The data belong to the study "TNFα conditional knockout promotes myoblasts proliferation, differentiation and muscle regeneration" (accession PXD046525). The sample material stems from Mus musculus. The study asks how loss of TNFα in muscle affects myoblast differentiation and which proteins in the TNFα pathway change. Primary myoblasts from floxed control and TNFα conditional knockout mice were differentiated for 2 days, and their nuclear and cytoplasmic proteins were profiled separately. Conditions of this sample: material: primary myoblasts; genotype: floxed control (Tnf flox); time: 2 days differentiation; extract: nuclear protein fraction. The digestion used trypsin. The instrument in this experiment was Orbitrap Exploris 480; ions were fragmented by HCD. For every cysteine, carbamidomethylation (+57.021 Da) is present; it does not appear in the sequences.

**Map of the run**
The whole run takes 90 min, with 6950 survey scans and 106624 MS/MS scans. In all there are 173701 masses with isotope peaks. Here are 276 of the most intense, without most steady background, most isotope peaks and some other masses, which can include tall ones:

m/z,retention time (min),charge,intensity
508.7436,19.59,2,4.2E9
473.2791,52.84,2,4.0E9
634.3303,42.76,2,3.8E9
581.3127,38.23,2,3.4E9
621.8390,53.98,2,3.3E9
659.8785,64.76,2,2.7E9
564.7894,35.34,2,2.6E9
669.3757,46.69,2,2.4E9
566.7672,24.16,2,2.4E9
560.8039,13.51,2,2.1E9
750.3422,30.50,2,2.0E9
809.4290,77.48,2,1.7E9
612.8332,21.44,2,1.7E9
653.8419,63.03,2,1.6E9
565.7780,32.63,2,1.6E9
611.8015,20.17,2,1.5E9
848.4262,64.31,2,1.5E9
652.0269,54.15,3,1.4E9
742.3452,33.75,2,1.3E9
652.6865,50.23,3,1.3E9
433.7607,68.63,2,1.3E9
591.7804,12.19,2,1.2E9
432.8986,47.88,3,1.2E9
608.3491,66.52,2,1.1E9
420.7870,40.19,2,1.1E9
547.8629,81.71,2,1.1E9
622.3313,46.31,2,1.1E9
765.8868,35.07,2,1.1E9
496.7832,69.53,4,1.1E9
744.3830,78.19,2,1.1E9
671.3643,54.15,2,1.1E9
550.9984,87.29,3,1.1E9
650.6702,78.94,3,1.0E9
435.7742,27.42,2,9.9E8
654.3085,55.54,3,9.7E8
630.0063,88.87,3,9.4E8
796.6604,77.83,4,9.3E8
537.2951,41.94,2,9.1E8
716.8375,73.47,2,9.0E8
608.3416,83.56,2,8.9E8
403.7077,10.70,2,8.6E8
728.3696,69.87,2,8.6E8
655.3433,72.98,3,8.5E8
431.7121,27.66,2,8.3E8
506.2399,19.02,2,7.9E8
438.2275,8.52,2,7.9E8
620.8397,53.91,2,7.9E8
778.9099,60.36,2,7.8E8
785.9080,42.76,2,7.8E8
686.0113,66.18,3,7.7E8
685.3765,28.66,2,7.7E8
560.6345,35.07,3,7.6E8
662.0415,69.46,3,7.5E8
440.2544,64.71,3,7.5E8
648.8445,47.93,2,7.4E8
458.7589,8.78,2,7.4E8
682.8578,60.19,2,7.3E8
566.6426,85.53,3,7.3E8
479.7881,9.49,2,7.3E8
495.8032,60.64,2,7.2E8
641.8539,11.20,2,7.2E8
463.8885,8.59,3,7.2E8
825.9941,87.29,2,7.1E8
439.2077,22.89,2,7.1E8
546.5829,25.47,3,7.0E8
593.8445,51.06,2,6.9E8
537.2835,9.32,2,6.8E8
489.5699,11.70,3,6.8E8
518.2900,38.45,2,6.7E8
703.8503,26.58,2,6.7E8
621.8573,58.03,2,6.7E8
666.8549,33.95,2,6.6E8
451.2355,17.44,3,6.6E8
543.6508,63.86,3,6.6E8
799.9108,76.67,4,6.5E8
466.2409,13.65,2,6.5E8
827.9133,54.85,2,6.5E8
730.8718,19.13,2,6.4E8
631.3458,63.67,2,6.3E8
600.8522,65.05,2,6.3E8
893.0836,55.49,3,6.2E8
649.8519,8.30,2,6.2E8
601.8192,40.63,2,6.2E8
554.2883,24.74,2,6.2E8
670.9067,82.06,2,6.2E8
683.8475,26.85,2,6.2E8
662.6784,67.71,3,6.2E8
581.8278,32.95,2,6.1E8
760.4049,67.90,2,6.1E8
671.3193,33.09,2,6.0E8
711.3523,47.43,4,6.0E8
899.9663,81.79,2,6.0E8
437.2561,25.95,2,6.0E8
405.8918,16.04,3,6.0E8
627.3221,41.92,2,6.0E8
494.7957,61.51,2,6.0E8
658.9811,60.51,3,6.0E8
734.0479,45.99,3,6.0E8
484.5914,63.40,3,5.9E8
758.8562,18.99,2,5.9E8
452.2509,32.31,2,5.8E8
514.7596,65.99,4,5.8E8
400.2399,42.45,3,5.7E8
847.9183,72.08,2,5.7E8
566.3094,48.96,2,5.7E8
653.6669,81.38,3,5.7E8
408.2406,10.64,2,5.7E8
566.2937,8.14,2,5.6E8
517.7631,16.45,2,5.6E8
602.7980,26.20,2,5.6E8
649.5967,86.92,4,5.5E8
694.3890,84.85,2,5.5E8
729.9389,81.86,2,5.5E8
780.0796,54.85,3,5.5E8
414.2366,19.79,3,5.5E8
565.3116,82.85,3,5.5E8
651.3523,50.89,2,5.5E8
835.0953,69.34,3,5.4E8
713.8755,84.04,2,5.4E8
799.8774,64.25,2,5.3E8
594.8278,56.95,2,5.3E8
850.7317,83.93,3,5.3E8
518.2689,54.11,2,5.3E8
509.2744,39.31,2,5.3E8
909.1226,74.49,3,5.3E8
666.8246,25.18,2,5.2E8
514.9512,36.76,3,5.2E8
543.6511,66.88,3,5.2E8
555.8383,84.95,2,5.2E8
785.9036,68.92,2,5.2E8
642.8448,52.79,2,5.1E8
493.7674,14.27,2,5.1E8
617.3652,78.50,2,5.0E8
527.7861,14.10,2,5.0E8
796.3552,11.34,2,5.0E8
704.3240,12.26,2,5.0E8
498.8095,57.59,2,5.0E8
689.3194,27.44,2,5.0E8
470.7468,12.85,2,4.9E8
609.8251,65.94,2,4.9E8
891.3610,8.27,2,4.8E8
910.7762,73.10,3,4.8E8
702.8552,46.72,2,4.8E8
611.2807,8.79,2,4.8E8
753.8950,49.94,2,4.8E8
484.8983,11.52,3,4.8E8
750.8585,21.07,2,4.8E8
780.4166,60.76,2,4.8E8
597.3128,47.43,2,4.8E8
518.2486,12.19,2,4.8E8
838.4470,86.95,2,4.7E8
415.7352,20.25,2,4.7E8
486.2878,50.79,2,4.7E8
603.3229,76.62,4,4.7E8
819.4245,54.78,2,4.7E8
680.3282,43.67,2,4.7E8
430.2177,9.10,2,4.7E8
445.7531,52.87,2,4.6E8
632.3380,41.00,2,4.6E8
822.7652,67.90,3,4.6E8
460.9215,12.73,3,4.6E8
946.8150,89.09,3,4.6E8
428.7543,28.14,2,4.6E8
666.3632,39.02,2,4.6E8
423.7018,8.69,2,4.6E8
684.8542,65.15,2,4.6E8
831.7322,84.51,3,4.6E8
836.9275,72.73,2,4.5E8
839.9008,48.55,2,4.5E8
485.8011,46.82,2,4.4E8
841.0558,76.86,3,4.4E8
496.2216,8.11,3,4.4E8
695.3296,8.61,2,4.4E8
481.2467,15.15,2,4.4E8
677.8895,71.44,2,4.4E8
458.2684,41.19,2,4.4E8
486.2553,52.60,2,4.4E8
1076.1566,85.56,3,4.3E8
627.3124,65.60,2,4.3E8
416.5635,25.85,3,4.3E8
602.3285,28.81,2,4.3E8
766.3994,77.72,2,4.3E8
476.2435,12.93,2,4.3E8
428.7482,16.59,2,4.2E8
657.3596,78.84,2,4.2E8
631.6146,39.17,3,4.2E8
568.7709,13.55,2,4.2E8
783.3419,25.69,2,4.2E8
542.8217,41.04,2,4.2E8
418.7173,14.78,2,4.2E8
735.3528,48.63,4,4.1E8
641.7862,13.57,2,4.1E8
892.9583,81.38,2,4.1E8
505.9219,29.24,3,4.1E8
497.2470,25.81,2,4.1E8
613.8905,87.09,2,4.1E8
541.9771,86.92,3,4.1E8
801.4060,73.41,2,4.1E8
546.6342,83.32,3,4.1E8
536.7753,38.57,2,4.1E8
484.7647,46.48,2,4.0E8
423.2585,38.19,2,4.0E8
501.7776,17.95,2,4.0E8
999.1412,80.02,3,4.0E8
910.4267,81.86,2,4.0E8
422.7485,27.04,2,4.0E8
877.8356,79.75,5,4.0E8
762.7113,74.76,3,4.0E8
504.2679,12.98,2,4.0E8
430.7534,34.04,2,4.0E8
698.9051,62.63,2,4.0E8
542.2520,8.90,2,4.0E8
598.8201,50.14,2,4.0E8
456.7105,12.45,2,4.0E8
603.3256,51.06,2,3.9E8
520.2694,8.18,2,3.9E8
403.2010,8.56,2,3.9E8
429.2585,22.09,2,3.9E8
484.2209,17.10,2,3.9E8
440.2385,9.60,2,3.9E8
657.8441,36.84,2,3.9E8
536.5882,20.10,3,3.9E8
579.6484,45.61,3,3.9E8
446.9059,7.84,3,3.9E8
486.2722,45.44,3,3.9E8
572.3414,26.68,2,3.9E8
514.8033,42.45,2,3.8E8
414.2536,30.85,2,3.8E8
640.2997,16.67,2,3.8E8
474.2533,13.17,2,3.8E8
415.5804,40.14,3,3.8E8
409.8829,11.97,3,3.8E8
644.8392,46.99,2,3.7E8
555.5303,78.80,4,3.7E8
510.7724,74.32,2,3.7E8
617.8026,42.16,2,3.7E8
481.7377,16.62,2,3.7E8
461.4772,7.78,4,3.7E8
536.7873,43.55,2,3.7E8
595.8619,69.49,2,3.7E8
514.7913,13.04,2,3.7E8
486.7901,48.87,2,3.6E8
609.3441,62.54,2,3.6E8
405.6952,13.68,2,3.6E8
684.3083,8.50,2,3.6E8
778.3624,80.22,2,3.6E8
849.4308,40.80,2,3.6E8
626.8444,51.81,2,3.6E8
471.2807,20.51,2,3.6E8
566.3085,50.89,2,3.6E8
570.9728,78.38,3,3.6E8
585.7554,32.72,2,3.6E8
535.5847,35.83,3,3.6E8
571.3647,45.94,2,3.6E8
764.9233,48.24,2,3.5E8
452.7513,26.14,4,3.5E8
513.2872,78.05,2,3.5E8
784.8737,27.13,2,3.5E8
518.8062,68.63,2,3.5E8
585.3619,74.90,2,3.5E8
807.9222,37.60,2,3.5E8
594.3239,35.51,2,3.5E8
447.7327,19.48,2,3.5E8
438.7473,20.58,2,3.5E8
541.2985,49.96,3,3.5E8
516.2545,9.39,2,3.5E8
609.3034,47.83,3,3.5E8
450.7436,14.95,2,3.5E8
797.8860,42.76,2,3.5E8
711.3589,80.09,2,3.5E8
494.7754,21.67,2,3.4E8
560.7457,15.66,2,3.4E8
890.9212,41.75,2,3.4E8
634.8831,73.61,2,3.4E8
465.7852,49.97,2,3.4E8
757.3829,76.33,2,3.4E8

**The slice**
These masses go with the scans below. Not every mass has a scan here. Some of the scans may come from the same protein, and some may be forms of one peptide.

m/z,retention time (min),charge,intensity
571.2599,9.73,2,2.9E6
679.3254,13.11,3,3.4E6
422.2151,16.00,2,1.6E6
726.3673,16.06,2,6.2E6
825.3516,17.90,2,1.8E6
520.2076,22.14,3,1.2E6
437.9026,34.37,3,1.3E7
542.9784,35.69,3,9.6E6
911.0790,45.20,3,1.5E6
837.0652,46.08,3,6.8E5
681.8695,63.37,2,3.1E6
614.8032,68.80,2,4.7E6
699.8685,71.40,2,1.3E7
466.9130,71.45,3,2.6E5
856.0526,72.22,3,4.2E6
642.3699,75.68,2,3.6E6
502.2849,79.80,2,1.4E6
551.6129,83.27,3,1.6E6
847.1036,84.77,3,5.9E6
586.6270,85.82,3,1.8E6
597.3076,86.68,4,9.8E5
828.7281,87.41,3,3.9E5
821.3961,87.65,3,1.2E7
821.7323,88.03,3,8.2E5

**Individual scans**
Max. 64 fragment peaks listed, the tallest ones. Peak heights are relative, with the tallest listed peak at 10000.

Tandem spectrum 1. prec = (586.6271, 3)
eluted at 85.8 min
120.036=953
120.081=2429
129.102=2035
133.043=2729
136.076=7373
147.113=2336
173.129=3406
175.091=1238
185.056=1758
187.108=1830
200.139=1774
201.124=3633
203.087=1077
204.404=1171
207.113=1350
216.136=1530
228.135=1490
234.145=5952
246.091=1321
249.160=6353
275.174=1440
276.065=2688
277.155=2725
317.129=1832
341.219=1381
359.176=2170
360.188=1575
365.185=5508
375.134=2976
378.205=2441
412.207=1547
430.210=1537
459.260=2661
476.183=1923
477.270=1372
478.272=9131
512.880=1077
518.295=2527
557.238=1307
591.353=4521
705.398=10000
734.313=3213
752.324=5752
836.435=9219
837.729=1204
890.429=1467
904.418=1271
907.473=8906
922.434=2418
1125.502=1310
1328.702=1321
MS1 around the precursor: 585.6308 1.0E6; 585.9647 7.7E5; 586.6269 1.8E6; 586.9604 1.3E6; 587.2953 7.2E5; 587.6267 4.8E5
Ion assignments: 147.11 -> y1+, 234.15 -> y2+, 365.19 -> y3+, 478.27 -> y4+, 591.35 -> y5+, 705.40 -> y6+, 836.44 -> y7+, 907.47 -> y8+, 277.16 -> b2+, 378.21 -> b3+, 477.27 -> b4+, 752.32 -> b6+, 922.43 -> b8+, 129.10 -> y1-H2O+, 216.14 -> y2-H2O+, 360.19 -> b3-H2O+, 459.26 -> b4-H2O+, 734.31 -> b6-H2O+, 904.42 -> b8-H2O+, 249.16 -> a2+, 173.13 -> internal TV-CO, 175.09 -> internal AM-CO, 200.14 -> internal NI-CO, 201.12 -> internal TV, 203.09 -> internal AM, 228.14 -> internal NI, 246.09 -> internal MN, 276.07 -> internal CD, 317.13 -> internal AMN, 341.22 -> internal NII, 359.18 -> internal MNI, 375.13 -> internal VCD, 430.21 -> internal AMNI, 476.18 -> internal TVCD, 133.04 -> Imm-C(cam), 136.08 -> Imm-Y
Peptide matches: {"LYTVCDVAMNIIMSK": "confident"}
Protein: Sister chromatid cohesion protein PDS5 homolog B (Pds5b, Q4VA53)

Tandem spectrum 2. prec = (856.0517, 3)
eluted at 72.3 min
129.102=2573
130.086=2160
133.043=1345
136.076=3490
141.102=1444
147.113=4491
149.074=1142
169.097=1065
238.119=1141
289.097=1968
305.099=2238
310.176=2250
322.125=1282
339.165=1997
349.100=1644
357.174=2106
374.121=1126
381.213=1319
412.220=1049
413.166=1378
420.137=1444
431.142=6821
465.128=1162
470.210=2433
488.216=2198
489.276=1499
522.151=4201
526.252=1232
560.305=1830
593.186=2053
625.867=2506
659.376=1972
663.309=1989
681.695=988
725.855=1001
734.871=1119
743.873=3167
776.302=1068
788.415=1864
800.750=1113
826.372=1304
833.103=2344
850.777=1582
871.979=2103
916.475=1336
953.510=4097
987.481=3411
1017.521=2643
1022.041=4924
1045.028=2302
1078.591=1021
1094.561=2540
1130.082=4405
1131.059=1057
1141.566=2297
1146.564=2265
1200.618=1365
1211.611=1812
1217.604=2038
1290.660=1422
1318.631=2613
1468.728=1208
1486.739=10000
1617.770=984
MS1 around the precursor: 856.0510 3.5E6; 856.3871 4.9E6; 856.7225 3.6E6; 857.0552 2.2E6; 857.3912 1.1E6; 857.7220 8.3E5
Ion assignments: 147.11 -> y1+, 560.31 -> y5+, 659.38 -> y6+, 788.42 -> y7+, 916.48 -> y8+, 1017.52 -> y9+, 1146.56 -> y10+, 1217.60 -> y11+, 1486.74 -> y14+, 743.87 -> y14++, 1617.77 -> y15+, 987.48 -> y19++, 305.10 -> b2+, 465.13 -> b3+, 522.15 -> b4+, 593.19 -> b5+, 129.10 -> y1-H2O+, 130.09 -> y1-NH3+, 1468.73 -> y14-H2O+, 734.87 -> y14-H2O++, 289.10 -> internal CGA, 349.10 -> internal MCG, 420.14 -> internal MCGA, 488.22 -> internal PSATM, 133.04 -> Imm-C(cam)
Peptide matches: {"[+42.0106]-MMCGAPSATMPATAETQEVADQVK": "confident"}
Protein: Cystatin-B (Cstb, Q62426)

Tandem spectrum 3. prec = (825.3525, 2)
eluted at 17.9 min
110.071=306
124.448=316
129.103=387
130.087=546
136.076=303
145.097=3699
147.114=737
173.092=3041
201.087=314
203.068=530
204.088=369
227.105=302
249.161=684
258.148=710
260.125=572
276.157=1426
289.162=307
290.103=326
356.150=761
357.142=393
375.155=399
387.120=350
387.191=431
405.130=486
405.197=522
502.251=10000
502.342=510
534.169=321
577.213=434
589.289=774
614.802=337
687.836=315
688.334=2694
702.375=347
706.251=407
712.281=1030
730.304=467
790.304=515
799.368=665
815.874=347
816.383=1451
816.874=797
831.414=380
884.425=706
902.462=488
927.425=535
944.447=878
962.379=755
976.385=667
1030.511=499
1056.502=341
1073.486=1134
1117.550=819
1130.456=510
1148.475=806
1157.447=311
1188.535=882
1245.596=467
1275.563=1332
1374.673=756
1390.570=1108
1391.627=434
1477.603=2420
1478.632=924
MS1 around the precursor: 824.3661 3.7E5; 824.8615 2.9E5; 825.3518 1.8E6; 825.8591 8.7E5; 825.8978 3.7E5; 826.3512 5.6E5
Ion assignments: 147.11 -> y1+, 276.16 -> y2+, 405.20 -> y3+, 502.25 -> y4+, 688.33 -> y5+, 816.38 -> y6+, 944.45 -> y7+, 1073.49 -> y8+, 1188.54 -> y9+, 1275.56 -> y10+, 1390.57 -> y11+, 1477.60 -> y12+, 173.09 -> b2+, 260.13 -> b3+, 375.16 -> b4+, 577.21 -> b6+, 706.25 -> b7+, 962.38 -> b9+, 129.10 -> y1-H2O+, 130.09 -> y1-NH3+, 258.15 -> y2-H2O+, 387.19 -> y3-H2O+, 799.37 -> y6-NH3+, 927.43 -> y7-NH3+, 730.30 -> y12-H2O++, 357.14 -> b4-H2O+, 1130.46 -> b10-H2O+, 145.10 -> a2+, 203.07 -> internal SD, 227.11 -> internal PE
Peptide matches: {"TASDSDEQQWPEEK": "confident"}
Protein: Sister chromatid cohesion protein PDS5 homolog B (Pds5b, Q4VA53)

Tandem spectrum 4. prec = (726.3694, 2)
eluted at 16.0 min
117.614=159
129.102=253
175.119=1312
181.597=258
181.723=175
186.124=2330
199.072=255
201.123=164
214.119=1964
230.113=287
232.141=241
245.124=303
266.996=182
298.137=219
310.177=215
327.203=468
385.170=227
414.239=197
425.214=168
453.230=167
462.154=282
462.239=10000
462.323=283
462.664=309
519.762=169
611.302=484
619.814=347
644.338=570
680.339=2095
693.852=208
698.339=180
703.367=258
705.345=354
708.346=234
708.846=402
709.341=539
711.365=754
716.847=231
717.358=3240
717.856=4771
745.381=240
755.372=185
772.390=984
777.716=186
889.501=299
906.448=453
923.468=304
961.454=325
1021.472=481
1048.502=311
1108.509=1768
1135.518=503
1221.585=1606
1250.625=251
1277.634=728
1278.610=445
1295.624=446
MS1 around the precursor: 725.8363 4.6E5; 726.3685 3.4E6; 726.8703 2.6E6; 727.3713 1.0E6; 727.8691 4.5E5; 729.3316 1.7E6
Ion assignments: 175.12 -> y1+, 425.21 -> y3+, 680.34 -> y6+, 923.47 -> y8+, 462.24 -> y8++, 619.81 -> y11++, 214.12 -> b2+, 327.20 -> b3+, 414.24 -> b4+, 772.39 -> b7+, 245.12 -> y2-NH3+, 906.45 -> y8-NH3+, 453.23 -> y8-H2O++, 1021.47 -> y9-NH3+, 1108.51 -> y10-NH3+, 1221.59 -> y11-NH3+, 611.30 -> y11-NH3++, 310.18 -> b3-NH3+, 755.37 -> b7-NH3+, 186.12 -> a2+, 717.36 -> parent-H2O++, 717.86 -> parent-NH3++, 201.12 -> internal LS
Peptide matches: {"NVLSDSRPASYSR": "confident"}
Protein: Coronin-1B (Coro1b, Q9WUM3)

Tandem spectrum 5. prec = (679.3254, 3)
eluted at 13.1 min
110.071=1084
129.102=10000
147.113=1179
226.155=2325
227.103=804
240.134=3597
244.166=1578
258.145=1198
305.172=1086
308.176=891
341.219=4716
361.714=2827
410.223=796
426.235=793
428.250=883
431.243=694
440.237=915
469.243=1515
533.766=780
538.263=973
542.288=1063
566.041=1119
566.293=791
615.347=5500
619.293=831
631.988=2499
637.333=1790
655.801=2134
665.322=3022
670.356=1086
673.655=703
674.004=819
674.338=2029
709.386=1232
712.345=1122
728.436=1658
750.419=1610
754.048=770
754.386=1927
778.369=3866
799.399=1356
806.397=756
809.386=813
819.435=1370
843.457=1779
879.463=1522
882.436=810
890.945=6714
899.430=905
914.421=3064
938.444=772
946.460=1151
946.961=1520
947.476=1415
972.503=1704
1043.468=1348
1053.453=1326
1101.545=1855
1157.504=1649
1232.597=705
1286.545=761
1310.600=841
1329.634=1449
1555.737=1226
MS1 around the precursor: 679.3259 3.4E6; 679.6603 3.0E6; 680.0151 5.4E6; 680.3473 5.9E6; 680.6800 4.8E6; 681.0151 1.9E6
Ion assignments: 147.11 -> y1+, 244.17 -> y2+, 341.22 -> y3+, 428.25 -> y4+, 542.29 -> y5+, 670.36 -> y6+, 799.40 -> y7+, 914.42 -> y8+, 1043.47 -> y9+, 1157.50 -> y10+, 1286.55 -> y11+, 637.33 -> b5+, 750.42 -> b6+, 879.46 -> b7+, 440.24 -> b7++, 619.29 -> b10++, 129.10 -> y1-H2O+, 226.16 -> y2-H2O+, 673.66 -> parent-NH3+++, 110.07 -> Imm-H
Peptide matches: {"HKEELLENEDEQNSPPK": "confident"}
Protein: Sister chromatid cohesion protein PDS5 homolog B (Pds5b, Q4VA53)

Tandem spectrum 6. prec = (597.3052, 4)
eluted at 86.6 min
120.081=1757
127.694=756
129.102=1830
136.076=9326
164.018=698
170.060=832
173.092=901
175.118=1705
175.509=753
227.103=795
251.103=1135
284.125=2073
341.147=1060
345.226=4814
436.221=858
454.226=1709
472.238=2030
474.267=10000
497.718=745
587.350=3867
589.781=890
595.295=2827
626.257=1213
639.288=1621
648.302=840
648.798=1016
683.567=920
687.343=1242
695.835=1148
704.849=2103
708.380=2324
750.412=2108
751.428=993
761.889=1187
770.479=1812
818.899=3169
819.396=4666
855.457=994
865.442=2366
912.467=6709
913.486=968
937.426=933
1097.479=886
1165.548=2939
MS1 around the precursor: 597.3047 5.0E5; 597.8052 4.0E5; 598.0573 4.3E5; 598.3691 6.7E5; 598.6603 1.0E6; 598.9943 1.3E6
Ion assignments: 175.12 -> y1+, 345.23 -> y3+, 474.27 -> y4+, 587.35 -> y5+, 750.41 -> y6+, 865.44 -> y7+, 472.24 -> b4+, 1097.48 -> b9+, 648.30 -> b11++, 704.85 -> b12++, 818.90 -> b14++, 454.23 -> b4-H2O+, 639.29 -> b11-H2O++, 695.84 -> b12-H2O++, 626.26 -> internal PDEHF, 120.08 -> Imm-F, 136.08 -> Imm-Y, 648.80 -> b11++ M+1, 819.40 -> b14++ M+1
Peptide matches: {"EDKVPDEHFPTLLDYLEGLR": "confident"}
Protein: Cholesin (Chlsn, Q9CXL3)

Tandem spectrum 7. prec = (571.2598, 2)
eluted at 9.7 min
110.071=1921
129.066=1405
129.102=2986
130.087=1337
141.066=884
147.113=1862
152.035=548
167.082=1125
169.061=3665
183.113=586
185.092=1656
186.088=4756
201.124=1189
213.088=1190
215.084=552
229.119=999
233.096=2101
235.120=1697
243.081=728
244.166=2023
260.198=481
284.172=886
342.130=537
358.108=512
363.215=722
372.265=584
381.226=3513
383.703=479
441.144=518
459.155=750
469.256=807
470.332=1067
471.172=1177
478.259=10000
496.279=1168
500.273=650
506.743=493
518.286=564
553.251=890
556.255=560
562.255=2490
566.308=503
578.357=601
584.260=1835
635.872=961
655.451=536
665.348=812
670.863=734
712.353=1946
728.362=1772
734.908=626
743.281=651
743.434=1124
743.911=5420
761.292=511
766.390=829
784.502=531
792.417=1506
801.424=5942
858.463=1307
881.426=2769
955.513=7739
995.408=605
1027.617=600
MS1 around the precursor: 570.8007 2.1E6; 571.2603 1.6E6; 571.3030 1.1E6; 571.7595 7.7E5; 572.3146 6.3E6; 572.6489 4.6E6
Ion assignments: 147.11 -> y1+, 284.17 -> y2+, 381.23 -> y3+, 518.29 -> y4+, 665.35 -> y5+, 766.39 -> y6+, 383.70 -> y6++, 881.43 -> y7+, 506.74 -> y8++, 761.29 -> b6+, 995.41 -> b8+, 129.10 -> y1-H2O+, 130.09 -> y1-NH3+, 363.22 -> y3-H2O+, 500.27 -> y4-H2O+, 243.08 -> b2-H2O+, 358.11 -> b3-H2O+, 459.16 -> b4-H2O+, 743.28 -> b6-H2O+, 233.10 -> a2+, 562.26 -> parent-H2O++, 110.07 -> Imm-H
Peptide matches: {"EMDTFHPHK": "confident"}
Protein: Nidogen-1 (Nid1, P10493)

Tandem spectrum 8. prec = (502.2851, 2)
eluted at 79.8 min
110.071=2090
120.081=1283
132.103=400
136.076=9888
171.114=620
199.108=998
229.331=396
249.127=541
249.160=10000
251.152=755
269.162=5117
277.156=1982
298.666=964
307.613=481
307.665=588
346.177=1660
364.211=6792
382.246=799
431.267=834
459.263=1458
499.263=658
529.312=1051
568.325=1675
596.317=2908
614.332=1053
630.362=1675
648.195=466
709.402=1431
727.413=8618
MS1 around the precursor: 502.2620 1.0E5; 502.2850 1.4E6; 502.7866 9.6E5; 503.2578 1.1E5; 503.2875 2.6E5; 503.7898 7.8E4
Ion assignments: 132.10 -> y1+, 269.16 -> y2+, 382.25 -> y3+, 529.31 -> y4+, 630.36 -> y5+, 727.41 -> y6+, 364.21 -> y6++, 277.16 -> b2+, 251.15 -> y2-H2O+, 709.40 -> y6-H2O+, 249.16 -> a2+, 171.11 -> internal PT-CO, 199.11 -> internal PT, 346.18 -> internal PTF, 459.26 -> internal PTFL, 596.32 -> internal PTFLH, 110.07 -> Imm-H, 120.08 -> Imm-F, 136.08 -> Imm-Y
Peptide matches: {"IYPTFLHL": "confident"}
Protein: FACT complex subunit SSRP1 (Ssrp1, Q08943)

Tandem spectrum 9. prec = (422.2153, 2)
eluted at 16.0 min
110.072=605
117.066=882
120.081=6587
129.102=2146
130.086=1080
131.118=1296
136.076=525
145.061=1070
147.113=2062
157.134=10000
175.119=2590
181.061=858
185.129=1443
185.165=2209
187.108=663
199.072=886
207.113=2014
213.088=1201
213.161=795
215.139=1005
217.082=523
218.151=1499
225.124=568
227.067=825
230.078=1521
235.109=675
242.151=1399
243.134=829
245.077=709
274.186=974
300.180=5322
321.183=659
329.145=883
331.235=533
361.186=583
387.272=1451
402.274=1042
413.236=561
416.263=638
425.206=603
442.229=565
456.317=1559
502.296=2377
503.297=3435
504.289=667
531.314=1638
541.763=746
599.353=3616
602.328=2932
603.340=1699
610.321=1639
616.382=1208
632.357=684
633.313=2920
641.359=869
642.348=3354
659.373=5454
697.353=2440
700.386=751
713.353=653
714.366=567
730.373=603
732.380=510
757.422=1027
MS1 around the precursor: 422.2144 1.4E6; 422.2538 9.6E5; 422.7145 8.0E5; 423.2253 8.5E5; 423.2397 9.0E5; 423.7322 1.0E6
Ion assignments: 175.12 -> y1+, 274.19 -> y2+, 387.27 -> y3+, 502.30 -> y4+, 599.35 -> y5+, 300.18 -> y5++, 245.08 -> b2+, 697.35 -> y6-NH3+, 227.07 -> b2-H2O+, 217.08 -> a2+
Peptide matches: {"EDPDLVR": "probable"}
Protein: a variant or close relative of Sister chromatid cohesion protein PDS5 homolog B (Pds5b, Q4VA53)
Probable co-eluting peptide: AIQEALAK/2 at m/z 422.25, with 147.11 -> y1+, 185.13 -> b2+, 218.15 -> y2+, 331.24 -> y3+, 402.27 -> y4+, 442.23 -> b4+, 531.31 -> y5+, 659.37 -> y6+

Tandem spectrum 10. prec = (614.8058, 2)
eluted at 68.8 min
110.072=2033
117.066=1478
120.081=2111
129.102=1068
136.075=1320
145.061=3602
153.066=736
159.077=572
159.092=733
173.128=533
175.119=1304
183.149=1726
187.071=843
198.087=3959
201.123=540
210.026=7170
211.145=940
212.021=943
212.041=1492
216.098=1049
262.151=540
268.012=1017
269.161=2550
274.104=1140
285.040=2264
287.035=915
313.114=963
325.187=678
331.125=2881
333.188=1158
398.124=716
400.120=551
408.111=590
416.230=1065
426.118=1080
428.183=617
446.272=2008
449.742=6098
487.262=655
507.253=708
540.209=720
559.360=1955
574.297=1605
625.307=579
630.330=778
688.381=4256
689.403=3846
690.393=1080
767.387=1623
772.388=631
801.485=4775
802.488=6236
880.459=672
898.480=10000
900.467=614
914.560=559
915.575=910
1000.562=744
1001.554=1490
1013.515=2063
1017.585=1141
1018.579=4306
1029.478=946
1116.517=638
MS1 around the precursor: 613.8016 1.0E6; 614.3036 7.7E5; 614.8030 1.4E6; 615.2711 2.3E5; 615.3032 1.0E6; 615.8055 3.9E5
Ion assignments: 269.16 -> y2+, 416.23 -> y3+, 487.26 -> y4+, 574.30 -> y5+, 898.48 -> y8+, 449.74 -> y8++, 1013.52 -> y9+, 507.25 -> y9++, 145.06 -> b2+, 216.10 -> b3+, 331.13 -> b4+, 428.18 -> b5+, 880.46 -> y8-H2O+, 198.09 -> b3-H2O+, 313.11 -> b4-H2O+, 117.07 -> a2+, 274.10 -> internal SAD, 325.19 -> internal PLN, 630.33 -> internal PLNSAF, 110.07 -> Imm-H, 120.08 -> Imm-F
Peptide matches: {"GSADPLNSAFHL": "confident"}
Protein: Exosome RNA helicase MTR4 (Mtrex, Q9CZU3)

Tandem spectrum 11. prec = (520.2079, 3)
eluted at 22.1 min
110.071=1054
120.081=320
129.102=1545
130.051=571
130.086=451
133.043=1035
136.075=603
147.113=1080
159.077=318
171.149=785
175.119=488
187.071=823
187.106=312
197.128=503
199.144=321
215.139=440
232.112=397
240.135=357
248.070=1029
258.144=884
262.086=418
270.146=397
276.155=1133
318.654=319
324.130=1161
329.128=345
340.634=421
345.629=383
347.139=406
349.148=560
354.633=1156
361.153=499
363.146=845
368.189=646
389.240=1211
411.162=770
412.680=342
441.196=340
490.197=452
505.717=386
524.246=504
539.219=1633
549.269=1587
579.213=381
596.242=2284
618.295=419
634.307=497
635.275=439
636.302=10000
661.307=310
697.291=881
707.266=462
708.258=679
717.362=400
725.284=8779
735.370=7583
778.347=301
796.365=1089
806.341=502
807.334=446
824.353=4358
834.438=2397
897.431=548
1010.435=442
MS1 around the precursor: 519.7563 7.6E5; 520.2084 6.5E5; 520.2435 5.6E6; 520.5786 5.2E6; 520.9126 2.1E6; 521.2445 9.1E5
Ion assignments: 175.12 -> y1+, 524.25 -> y4+, 661.31 -> y5+, 824.35 -> y6+, 412.68 -> y6++, 441.20 -> y7++, 1010.44 -> y8+, 505.72 -> y8++, 635.28 -> y10++, 807.33 -> y6-NH3+, 133.04 -> a1+, 262.09 -> a2+, 110.07 -> Imm-H, 120.08 -> Imm-F, 136.08 -> Imm-Y
Peptide matches: {"CECVEGYHFSDR": "confident"}
Protein: Nidogen-1 (Nid1, P10493)
Probable co-eluting peptide: DAHSQGEVVSCLEK/3 at m/z 520.24, with 147.11 -> y1+, 187.07 -> b2+, 276.16 -> y2+, 324.13 -> b3+, 389.24 -> y3+, 411.16 -> b4+, 539.22 -> b5+, 549.27 -> y4+, 596.24 -> b6+, 636.30 -> y5+, 725.28 -> b7+, 735.37 -> y6+, 834.44 -> y7+

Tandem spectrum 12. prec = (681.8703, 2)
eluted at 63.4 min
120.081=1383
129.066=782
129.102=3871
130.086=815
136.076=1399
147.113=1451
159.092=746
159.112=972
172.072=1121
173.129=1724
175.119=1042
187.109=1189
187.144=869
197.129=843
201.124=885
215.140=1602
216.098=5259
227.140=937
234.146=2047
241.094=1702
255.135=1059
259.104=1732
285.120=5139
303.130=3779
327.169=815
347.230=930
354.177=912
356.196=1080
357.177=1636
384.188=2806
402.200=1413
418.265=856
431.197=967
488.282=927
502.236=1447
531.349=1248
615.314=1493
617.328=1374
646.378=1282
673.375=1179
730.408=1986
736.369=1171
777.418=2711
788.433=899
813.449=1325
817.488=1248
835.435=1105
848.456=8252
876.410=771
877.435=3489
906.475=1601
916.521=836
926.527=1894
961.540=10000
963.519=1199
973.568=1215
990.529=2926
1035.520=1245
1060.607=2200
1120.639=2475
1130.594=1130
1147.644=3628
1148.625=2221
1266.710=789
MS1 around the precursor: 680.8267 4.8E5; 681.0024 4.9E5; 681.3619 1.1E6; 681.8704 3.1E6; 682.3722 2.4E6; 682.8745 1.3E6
Ion assignments: 147.11 -> y1+, 234.15 -> y2+, 347.23 -> y3+, 418.27 -> y4+, 531.35 -> y5+, 646.38 -> y6+, 777.42 -> y7+, 848.46 -> y8+, 961.54 -> y9+, 1060.61 -> y10+, 1147.64 -> y11+, 216.10 -> b2+, 303.13 -> b3+, 402.20 -> b4+, 129.10 -> y1-H2O+, 130.09 -> y1-NH3+, 285.12 -> b3-H2O+, 384.19 -> b4-H2O+, 159.11 -> internal SV-CO, 173.13 -> internal IS-CO, 187.11 -> internal SV, 201.12 -> internal IS, 431.20 -> internal IAMD
Peptide matches: {"TNSVIAMDLAISK": "confident"}
Protein: Nidogen-1 (Nid1, P10493)

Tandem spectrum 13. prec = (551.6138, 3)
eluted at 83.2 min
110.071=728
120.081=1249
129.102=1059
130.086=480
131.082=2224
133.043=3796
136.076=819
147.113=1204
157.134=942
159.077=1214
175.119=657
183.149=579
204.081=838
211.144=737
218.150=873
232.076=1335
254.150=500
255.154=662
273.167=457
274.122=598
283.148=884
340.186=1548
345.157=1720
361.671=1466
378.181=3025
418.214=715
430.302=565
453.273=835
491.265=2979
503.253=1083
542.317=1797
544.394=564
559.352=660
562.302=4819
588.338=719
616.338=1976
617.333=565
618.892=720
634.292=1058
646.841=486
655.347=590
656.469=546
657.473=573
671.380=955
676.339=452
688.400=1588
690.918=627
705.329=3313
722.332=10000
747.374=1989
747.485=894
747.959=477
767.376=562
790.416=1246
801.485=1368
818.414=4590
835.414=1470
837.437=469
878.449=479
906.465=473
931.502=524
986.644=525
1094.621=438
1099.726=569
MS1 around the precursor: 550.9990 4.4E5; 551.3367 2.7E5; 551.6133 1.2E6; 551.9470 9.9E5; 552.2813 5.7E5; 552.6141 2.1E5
Ion assignments: 147.11 -> y1+, 218.15 -> y2+, 378.18 -> y3+, 491.27 -> y4+, 562.30 -> y5+, 722.33 -> y6+, 361.67 -> y6++, 835.41 -> y7+, 418.21 -> y7++, 906.47 -> y8+, 211.14 -> b2+, 453.27 -> b4+, 616.34 -> b5+, 747.37 -> b6+, 818.41 -> b7+, 931.50 -> b8+, 129.10 -> y1-H2O+, 130.09 -> y1-NH3+, 183.15 -> a2+, 588.34 -> a5+, 790.42 -> a7+, 204.08 -> internal CA-CO, 232.08 -> internal CA, 274.12 -> internal IC, 340.19 -> internal PLE, 345.16 -> internal AIC, 503.25 -> internal PLEY, 634.29 -> internal PLEYM, 705.33 -> internal PLEYMA, 133.04 -> Imm-C(cam), 136.08 -> Imm-Y
Peptide matches: {"LPLEYMAICALCAK": "confident"}
Protein: Sister chromatid cohesion protein PDS5 homolog B (Pds5b, Q4VA53)

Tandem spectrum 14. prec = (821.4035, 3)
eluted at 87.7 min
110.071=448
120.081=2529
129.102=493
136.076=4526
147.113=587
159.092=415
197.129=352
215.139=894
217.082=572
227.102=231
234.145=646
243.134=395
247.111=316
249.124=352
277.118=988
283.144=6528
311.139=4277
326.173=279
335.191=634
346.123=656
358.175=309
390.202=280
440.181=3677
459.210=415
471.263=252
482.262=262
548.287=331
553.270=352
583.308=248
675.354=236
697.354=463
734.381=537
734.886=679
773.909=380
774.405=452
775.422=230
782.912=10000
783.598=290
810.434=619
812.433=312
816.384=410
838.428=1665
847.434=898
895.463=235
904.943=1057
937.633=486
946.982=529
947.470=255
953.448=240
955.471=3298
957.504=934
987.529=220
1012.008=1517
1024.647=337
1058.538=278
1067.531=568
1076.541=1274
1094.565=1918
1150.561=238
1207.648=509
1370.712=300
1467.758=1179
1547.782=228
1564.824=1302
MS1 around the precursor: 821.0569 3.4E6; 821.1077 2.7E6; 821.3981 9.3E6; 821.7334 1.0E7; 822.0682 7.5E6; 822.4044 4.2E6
Ion assignments: 147.11 -> y1+, 234.15 -> y2+, 335.19 -> y3+, 482.26 -> y4+, 583.31 -> y5+, 697.35 -> y6+, 810.43 -> y7+, 957.50 -> y8+, 1094.57 -> y9+, 1207.65 -> y10+, 1370.71 -> y11+, 1467.76 -> y12+, 734.38 -> y12++, 1564.82 -> y13+, 782.91 -> y13++, 847.43 -> y14++, 904.94 -> y15++, 955.47 -> y16++, 1012.01 -> y17++, 1076.54 -> y18++, 311.14 -> b2+, 440.18 -> b3+, 553.27 -> b4+, 129.10 -> y1-H2O+, 159.09 -> y3-H2O++, 1547.78 -> y13-NH3+, 773.91 -> y13-H2O++, 774.41 -> y13-NH3++, 838.43 -> y14-H2O++, 1067.53 -> y18-H2O++, 283.14 -> a2+, 197.13 -> internal IT-H2O, 215.14 -> internal IT, 217.08 -> internal TD, 227.10 -> internal EP, 243.13 -> internal EI, 249.12 -> internal TF, 277.12 -> internal FE, 346.12 -> internal TDE, 358.18 -> internal PPY, 390.20 -> internal FEI, 459.21 -> internal EITD, 471.26 -> internal PPYI, 110.07 -> Imm-H, 120.08 -> Imm-F, 136.08 -> Imm-Y, 734.89 -> y12++ M+1
Peptide matches: {"YFEITDEPPYIHFLNTFTSK": "confident"}
Protein: Coronin-1B (Coro1b, Q9WUM3)

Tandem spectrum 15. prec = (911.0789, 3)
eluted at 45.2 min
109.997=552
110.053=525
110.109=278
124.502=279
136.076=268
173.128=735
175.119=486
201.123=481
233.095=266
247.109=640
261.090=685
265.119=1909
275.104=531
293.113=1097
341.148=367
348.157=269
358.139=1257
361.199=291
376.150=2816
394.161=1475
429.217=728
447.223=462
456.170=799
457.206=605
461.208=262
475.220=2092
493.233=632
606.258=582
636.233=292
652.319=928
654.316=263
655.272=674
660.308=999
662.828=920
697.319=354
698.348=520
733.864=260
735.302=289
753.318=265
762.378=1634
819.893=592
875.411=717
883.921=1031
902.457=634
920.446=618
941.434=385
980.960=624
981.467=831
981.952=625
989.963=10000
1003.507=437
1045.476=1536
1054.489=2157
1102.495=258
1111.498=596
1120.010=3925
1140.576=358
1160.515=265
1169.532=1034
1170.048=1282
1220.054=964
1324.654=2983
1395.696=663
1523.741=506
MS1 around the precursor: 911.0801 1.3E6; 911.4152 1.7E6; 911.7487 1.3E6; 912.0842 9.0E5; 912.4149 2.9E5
Ion assignments: 175.12 -> y1+, 361.20 -> y2+, 652.32 -> y4+, 902.46 -> y6+, 1003.51 -> y7+, 1140.58 -> y8+, 1324.65 -> y10+, 662.83 -> y10++, 1395.70 -> y11+, 698.35 -> y11++, 733.86 -> y12++, 1523.74 -> y13+, 762.38 -> y13++, 819.89 -> y14++, 883.92 -> y15++, 941.43 -> y16++, 989.96 -> y17++, 1054.49 -> y18++, 1120.01 -> y19++, 1169.53 -> y20++, 1220.05 -> y21++, 293.11 -> b2+, 394.16 -> b3+, 493.23 -> b4+, 753.32 -> b6+, 654.32 -> y10-NH3++, 875.41 -> y15-NH3++, 980.96 -> y17-H2O++, 981.47 -> y17-NH3++, 1045.48 -> y18-H2O++, 1111.50 -> y19-NH3++, 1160.52 -> y20-H2O++, 275.10 -> b2-H2O+, 376.15 -> b3-H2O+, 475.22 -> b4-H2O+, 606.26 -> b5-H2O+, 735.30 -> b6-H2O+, 265.12 -> a2+, 173.13 -> internal TV-CO, 201.12 -> internal TV, 233.10 -> internal ME-CO, 261.09 -> internal ME, 341.15 -> internal PDQ, 456.17 -> internal PDQD, 461.21 -> internal TVME, 136.08 -> Imm-Y
Peptide matches: {"EYTVMEPDQDGAAPSHTHIYQWR": "confident"}
Protein: Nidogen-1 (Nid1, P10493)

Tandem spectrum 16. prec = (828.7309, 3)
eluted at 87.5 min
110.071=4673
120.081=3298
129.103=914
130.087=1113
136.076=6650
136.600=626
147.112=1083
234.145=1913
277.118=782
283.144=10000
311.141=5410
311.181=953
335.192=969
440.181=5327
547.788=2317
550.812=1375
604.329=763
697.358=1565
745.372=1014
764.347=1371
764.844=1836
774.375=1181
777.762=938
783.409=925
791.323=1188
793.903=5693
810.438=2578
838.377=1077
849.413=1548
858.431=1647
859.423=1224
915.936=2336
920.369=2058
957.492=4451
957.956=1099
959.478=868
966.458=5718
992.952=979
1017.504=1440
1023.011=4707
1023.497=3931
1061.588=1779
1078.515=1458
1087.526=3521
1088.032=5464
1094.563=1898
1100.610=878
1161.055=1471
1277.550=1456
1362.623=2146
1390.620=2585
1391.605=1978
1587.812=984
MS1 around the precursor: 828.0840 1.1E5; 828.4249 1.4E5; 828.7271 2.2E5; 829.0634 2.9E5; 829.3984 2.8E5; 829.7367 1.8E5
Relative to scan 14, this peptide measures about 21.98 Da heavier. Shared peaks include scan 14's b3+, y1+, y2+, y3+, y6+, y7+, y8+ and y9+. Shifted by that mass, divided by the ion's charge: that scan's y14++ to 858.43, y15++ to 915.94, y16++ to 966.46, y17++ to 1023.01, y18++ to 1087.53.
Ion assignments: 147.11 -> y1+, 234.15 -> y2+, 335.19 -> y3+, 697.36 -> y6+, 810.44 -> y7+, 957.49 -> y8+, 1094.56 -> y9+, 547.79 -> y9++, 604.33 -> y10++, 858.43 -> y14++, 915.94 -> y15++, 966.46 -> y16++, 1023.01 -> y17++, 1087.53 -> y18++, 1161.06 -> y19++, 774.38 -> y19+++, 311.14 -> b2+, 440.18 -> b3+, 920.37 -> b7+, 1277.55 -> b10+, 1390.62 -> b11+, 764.35 -> b12++, 129.10 -> y1-H2O+, 130.09 -> y1-NH3+, 849.41 -> y14-H2O++, 957.96 -> y16-NH3++, 1078.52 -> y18-H2O++, 992.95 -> b16-H2O++, 283.14 -> a2+, 1362.62 -> a11+, 277.12 -> internal FE, 110.07 -> Imm-H, 120.08 -> Imm-F, 136.08 -> Imm-Y, 764.84 -> b12++ M+1, 1088.03 -> y18++ M+1
Peptide matches: {"YFEITDEPPYIHFLNTFTSK + a sodium ion in place of a proton (+21.982 Da) (site open)": "probable"}
Protein: Coronin-1B (Coro1b, Q9WUM3)

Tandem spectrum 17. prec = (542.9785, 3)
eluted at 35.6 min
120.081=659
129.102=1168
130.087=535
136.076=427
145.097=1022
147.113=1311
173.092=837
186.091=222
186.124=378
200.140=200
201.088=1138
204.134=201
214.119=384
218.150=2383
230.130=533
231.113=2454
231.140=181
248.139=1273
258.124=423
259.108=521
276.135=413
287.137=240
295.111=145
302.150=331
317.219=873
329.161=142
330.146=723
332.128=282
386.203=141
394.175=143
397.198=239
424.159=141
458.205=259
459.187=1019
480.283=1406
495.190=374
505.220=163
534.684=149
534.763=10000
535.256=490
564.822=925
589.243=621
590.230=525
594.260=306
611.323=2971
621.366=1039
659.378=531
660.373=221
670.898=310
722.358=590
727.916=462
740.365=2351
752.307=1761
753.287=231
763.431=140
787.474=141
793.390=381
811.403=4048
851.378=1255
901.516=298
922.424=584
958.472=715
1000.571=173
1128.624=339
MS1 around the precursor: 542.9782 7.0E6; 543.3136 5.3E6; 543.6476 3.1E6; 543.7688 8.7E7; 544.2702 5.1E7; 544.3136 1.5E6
Ion assignments: 147.11 -> y1+, 204.13 -> y2+, 659.38 -> y7+, 787.47 -> y8+, 901.52 -> y9+, 1000.57 -> y10+, 1128.62 -> y12+, 564.82 -> y12++, 621.37 -> y13++, 670.90 -> y14++, 727.92 -> y15++, 763.43 -> y16++, 173.09 -> b2+, 287.14 -> b3+, 386.20 -> b4+, 129.10 -> y1-H2O+, 130.09 -> y1-NH3+, 186.12 -> y2-H2O+, 145.10 -> a2+
Peptide matches: {"TANVLGAVNKPLSSAGK": "confident"}
Protein: Sister chromatid cohesion protein PDS5 homolog B (Pds5b, Q4VA53)
Probable co-eluting peptide: QFAEMYVAK/2 at m/z 543.77, with 218.15 -> y2+, 276.14 -> b2+, 317.22 -> y3+, 480.28 -> y4+, 611.32 -> y5+, 740.37 -> y6+, 811.40 -> y7+, 958.47 -> y8+

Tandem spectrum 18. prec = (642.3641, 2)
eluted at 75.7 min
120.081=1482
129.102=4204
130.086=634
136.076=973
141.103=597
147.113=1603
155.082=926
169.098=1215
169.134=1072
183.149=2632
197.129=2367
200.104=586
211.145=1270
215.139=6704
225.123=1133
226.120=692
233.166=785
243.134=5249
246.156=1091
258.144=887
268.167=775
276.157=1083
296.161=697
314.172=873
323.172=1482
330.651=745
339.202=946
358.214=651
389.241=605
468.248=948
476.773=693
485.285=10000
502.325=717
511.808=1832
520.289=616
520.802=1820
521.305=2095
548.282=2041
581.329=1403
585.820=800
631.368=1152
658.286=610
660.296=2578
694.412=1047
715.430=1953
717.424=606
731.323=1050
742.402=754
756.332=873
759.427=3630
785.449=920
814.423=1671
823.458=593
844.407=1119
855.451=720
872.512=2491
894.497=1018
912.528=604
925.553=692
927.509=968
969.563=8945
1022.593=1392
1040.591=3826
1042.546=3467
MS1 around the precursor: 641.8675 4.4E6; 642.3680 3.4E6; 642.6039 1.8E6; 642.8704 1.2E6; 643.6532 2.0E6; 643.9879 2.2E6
Ion assignments: 147.11 -> y1+, 276.16 -> y2+, 389.24 -> y3+, 502.33 -> y4+, 631.37 -> y5+, 759.43 -> y6+, 872.51 -> y7+, 969.56 -> y8+, 485.29 -> y8++, 1040.59 -> y9+, 520.80 -> y9++, 243.13 -> b2+, 314.17 -> b3+, 894.50 -> b8+, 129.10 -> y1-H2O+, 130.09 -> y1-NH3+, 258.14 -> y2-H2O+, 742.40 -> y6-NH3+, 476.77 -> y8-NH3++, 1022.59 -> y9-H2O+, 225.12 -> b2-H2O+, 296.16 -> b3-H2O+, 215.14 -> a2+, 141.10 -> internal AP-CO, 169.10 -> internal AP, 183.15 -> internal PL-CO, 211.15 -> internal PL, 339.20 -> internal PLQ, 468.25 -> internal PLQE, 581.33 -> internal PLQEL, 694.41 -> internal PLQELI, 521.31 -> y9++ M+1
Peptide matches: {"ELAPLQELIEK with an M+1 precursor": "probable"}

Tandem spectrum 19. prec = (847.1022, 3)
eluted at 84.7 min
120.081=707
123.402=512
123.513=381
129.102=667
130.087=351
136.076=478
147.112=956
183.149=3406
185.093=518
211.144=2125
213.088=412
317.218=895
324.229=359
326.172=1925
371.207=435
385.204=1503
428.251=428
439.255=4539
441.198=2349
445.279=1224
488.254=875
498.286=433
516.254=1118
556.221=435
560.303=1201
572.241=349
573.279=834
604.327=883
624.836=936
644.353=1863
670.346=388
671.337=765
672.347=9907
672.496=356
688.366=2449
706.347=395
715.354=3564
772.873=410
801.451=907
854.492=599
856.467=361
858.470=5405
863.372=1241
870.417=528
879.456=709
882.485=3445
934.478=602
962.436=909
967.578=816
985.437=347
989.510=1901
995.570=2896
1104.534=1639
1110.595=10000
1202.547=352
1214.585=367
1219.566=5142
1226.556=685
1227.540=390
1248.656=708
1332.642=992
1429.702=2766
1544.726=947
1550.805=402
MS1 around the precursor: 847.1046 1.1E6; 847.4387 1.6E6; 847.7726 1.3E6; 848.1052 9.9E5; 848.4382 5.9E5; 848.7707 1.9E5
Ion assignments: 147.11 -> y1+, 317.22 -> y3+, 445.28 -> y4+, 560.30 -> y5+, 688.37 -> y6+, 801.45 -> y7+, 858.47 -> y8+, 989.51 -> y9+, 1104.53 -> y10+, 1219.57 -> y11+, 1332.64 -> y12+, 1429.70 -> y13+, 715.35 -> y13++, 1544.73 -> y14+, 772.87 -> y14++, 934.48 -> y17++, 516.25 -> b4+, 573.28 -> b5+, 672.35 -> b6+, 385.20 -> b7++, 882.49 -> b8+, 995.57 -> b9+, 498.29 -> b9++, 1110.60 -> b10+, 604.33 -> b11++, 1550.81 -> b14+, 129.10 -> y1-H2O+, 130.09 -> y1-NH3+, 428.25 -> y4-NH3+, 670.35 -> y6-H2O+, 671.34 -> y6-NH3+, 1202.55 -> y11-NH3+, 706.35 -> y13-H2O++, 644.35 -> a6+, 854.49 -> a8+, 967.58 -> a9+, 183.15 -> internal PL-CO, 185.09 -> internal PD-CO, 211.14 -> internal PL, 213.09 -> internal PD, 324.23 -> internal PLL, 326.17 -> internal LDP, 439.26 -> internal PLLD, 441.20 -> internal DPID, 572.24 -> internal PIDDM, 120.08 -> Imm-F
Peptide matches: {"RFPDGVPLLDPIDDMGIQDQGLK": "confident"}
Protein: Exosome RNA helicase MTR4 (Mtrex, Q9CZU3)
Probable co-eluting peptide: KEPGAFDWSPVVTYVCDLEGNR/3 at m/z 847.07, with 863.37 -> y7+, 962.44 -> y8+, 1214.59 -> b11+, 1226.56 -> y10+

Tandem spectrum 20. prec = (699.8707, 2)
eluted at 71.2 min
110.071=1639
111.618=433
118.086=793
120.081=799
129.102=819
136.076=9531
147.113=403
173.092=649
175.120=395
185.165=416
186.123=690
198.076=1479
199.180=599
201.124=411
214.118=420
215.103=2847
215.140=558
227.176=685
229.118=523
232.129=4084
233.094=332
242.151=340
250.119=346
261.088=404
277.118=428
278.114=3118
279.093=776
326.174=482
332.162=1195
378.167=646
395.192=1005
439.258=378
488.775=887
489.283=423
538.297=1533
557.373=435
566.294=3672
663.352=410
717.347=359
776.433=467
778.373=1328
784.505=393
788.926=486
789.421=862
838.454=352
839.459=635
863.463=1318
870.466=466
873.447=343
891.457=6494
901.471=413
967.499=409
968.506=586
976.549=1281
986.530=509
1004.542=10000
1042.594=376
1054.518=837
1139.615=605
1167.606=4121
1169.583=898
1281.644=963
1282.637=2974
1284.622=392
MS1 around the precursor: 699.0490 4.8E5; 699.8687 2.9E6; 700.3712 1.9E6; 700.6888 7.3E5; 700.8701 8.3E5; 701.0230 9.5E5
Ion assignments: 118.09 -> y1+, 232.13 -> y2+, 395.19 -> y3+, 229.12 -> b2+, 566.29 -> b5+, 663.35 -> b6+, 778.37 -> b7+, 891.46 -> b8+, 1004.54 -> b9+, 1167.61 -> b10+, 1281.64 -> b11+, 214.12 -> y2-H2O+, 215.10 -> y2-NH3+, 378.17 -> y3-NH3+, 873.45 -> b8-H2O+, 986.53 -> b9-H2O+, 201.12 -> a2+, 538.30 -> a5+, 863.46 -> a8+, 976.55 -> a9+, 1139.62 -> a10+, 199.18 -> internal LI-CO, 227.18 -> internal LI, 250.12 -> internal YN-CO, 278.11 -> internal YN, 439.26 -> internal PDLI, 110.07 -> Imm-H, 136.08 -> Imm-Y
Peptide matches: {"LDSLHPDLIYNV": "confident"}
Protein: Coronin-1B (Coro1b, Q9WUM3)

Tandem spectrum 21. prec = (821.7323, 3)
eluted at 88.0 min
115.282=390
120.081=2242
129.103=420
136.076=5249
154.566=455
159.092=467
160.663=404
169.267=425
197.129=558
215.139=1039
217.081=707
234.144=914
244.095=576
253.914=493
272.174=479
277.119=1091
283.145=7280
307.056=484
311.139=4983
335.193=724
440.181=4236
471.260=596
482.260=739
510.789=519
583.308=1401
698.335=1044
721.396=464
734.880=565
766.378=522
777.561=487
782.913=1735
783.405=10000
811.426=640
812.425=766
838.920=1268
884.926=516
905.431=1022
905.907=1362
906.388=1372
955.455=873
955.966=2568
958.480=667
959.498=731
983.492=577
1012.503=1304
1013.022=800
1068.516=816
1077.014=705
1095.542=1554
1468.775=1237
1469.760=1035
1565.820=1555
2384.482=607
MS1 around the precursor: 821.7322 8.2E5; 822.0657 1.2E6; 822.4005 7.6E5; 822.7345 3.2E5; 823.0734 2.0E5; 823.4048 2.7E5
Against scan 14, the neutral mass is about 0.99 Da heavier. The peaks in common include scan 14's b2+, b3+, y2+, y3+, y4+ and y5+. Shifted by that mass: that scan's y6+ to 698.34, y7+ to 811.43, y8+ to 958.48, y9+ to 1095.54, y12+ to 1468.78.
Ion assignments: 234.14 -> y2+, 335.19 -> y3+, 482.26 -> y4+, 583.31 -> y5+, 698.34 -> y6+, 811.43 -> y7+, 958.48 -> y8+, 1095.54 -> y9+, 1468.78 -> y12+, 734.88 -> y12++, 1565.82 -> y13+, 783.41 -> y13++, 905.43 -> y15++, 955.97 -> y16++, 1012.50 -> y17++, 1077.01 -> y18++, 311.14 -> b2+, 440.18 -> b3+, 129.10 -> y1-H2O+, 159.09 -> y3-H2O++, 838.92 -> y14-H2O++, 1068.52 -> y18-NH3++, 283.15 -> a2+, 197.13 -> internal IT-H2O, 215.14 -> internal IT, 217.08 -> internal TD, 277.12 -> internal FE, 471.26 -> internal PPYI, 120.08 -> Imm-F, 136.08 -> Imm-Y
Peptide matches: {"YFEITDEPPYIHFLN[+0.9840]TFTSK": "confident"}
Protein: Coronin-1B (Coro1b, Q9WUM3)

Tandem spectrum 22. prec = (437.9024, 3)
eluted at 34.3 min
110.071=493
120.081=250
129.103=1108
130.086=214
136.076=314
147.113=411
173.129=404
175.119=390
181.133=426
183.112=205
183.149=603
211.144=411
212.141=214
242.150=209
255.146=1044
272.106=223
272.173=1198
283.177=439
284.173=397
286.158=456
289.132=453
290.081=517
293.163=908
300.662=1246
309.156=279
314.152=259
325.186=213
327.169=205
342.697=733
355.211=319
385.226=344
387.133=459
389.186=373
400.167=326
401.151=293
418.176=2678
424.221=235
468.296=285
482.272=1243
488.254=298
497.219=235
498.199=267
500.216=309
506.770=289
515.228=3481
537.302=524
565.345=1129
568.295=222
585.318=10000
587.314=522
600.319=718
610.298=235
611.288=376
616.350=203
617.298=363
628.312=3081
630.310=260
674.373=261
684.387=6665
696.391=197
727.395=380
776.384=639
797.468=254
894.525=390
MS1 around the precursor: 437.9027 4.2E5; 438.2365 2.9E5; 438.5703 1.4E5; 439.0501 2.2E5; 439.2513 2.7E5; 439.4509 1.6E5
Ion assignments: 175.12 -> y1+, 272.17 -> y2+, 585.32 -> y5+, 293.16 -> y5++, 684.39 -> y6+, 342.70 -> y6++, 797.47 -> y7+, 894.53 -> y8+, 289.13 -> b2+, 418.18 -> b3+, 515.23 -> b4+, 628.31 -> b5+, 255.15 -> y2-NH3+, 568.30 -> y5-NH3+, 272.11 -> b2-NH3+, 400.17 -> b3-H2O+, 401.15 -> b3-NH3+, 497.22 -> b4-H2O+, 498.20 -> b4-NH3+, 610.30 -> b5-H2O+, 611.29 -> b5-NH3+, 600.32 -> a5+, 183.11 -> internal T[-18.0106]V, 183.15 -> internal PI-CO, 211.14 -> internal PI, 290.08 -> internal CE, 314.15 -> internal VMT[-18.0106], 387.13 -> internal CEP, 500.22 -> internal CEPI
Peptide matches: {"KCEPIVMT[-18.0106]VPR": "probable"}
Protein: Coronin-1B (Coro1b, Q9WUM3)

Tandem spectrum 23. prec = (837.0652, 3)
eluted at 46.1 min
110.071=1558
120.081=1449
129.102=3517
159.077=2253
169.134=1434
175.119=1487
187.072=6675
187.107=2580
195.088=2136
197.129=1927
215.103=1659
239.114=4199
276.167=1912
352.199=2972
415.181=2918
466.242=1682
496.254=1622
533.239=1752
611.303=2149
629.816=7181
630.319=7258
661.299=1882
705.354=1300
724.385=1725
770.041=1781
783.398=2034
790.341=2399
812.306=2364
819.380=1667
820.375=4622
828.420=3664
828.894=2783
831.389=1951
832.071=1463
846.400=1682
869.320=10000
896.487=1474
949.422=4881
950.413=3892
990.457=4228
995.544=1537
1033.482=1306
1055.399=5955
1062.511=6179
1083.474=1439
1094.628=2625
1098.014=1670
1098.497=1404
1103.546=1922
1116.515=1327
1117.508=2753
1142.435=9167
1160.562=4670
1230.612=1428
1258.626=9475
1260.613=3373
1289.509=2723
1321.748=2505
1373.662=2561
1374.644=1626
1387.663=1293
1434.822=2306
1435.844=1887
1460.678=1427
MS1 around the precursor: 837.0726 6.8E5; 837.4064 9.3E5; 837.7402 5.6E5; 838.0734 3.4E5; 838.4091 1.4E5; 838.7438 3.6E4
Ion assignments: 175.12 -> y1+, 1117.51 -> y9+, 1230.61 -> y10+, 1033.48 -> y17++, 1098.01 -> y18++, 187.07 -> b2+, 415.18 -> b7++, 1374.64 -> b12-H2O+, 159.08 -> a2+, 831.39 -> parent-NH3+++, 110.07 -> Imm-H
Peptide matches: {"GEKEQQEAIEHIDEVQNEIDR": "probable"}
Protein: Protein SET (Set, Q9EQU5)

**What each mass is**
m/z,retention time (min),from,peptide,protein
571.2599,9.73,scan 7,EMDTFHPHK,Nid1
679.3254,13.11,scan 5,HKEELLENEDEQNSPPK,Pds5b
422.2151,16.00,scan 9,EDPDLVR,a variant or close relative of Pds5b
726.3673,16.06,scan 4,NVLSDSRPASYSR,Coro1b
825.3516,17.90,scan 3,TASDSDEQQWPEEK,Pds5b
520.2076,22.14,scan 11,CECVEGYHFSDR,Nid1
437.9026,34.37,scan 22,KCEPIVMT[-18.0106]VPR,Coro1b
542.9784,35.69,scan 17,TANVLGAVNKPLSSAGK,Pds5b
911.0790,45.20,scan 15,EYTVMEPDQDGAAPSHTHIYQWR,Nid1
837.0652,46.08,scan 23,GEKEQQEAIEHIDEVQNEIDR,Set
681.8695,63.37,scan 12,TNSVIAMDLAISK,Nid1
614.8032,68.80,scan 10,GSADPLNSAFHL,Mtrex
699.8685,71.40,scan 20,LDSLHPDLIYNV,Coro1b
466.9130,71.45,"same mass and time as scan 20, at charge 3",LDSLHPDLIYNV,Coro1b
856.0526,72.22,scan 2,[+42.0106]-MMCGAPSATMPATAETQEVADQVK,Cstb
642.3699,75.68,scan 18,ELAPLQELIEK with an M+1 precursor,-
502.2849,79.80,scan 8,IYPTFLHL,Ssrp1
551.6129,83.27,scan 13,LPLEYMAICALCAK,Pds5b
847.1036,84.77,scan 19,RFPDGVPLLDPIDDMGIQDQGLK,Mtrex
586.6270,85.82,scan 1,LYTVCDVAMNIIMSK,Pds5b
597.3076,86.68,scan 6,EDKVPDEHFPTLLDYLEGLR,Chlsn
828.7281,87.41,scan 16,YFEITDEPPYIHFLNTFTSK with a sodium ion in place of a proton (+21.982 Da); the site is not settled,Coro1b
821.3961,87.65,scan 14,YFEITDEPPYIHFLNTFTSK,Coro1b
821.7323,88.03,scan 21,YFEITDEPPYIHFLN[+0.9840]TFTSK,Coro1b

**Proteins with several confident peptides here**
- Scans 1, 3, 5, 9, 13 and 17: 6 peptides of Sister chromatid cohesion protein PDS5 homolog B (Pds5b, Q4VA53) or of its close relatives.
- Scans 4, 14, 16, 20, 21 and 22: 4 peptides of Coronin-1B (Coro1b, Q9WUM3). These scans cover residues 171-182, 294-313, 344-354 and 410-422 of its 484 residues.
- Scans 7, 11, 12 and 15: 4 peptides of Nidogen-1 (Nid1, P10493). These scans cover residues 586-608, 734-745 and 1168-1189 of its 1245 residues.
- Scans 10 and 19: 2 peptides of Exosome RNA helicase MTR4 (Mtrex, Q9CZU3). These scans cover residues 552-563 and 767-789 of its 1040 residues.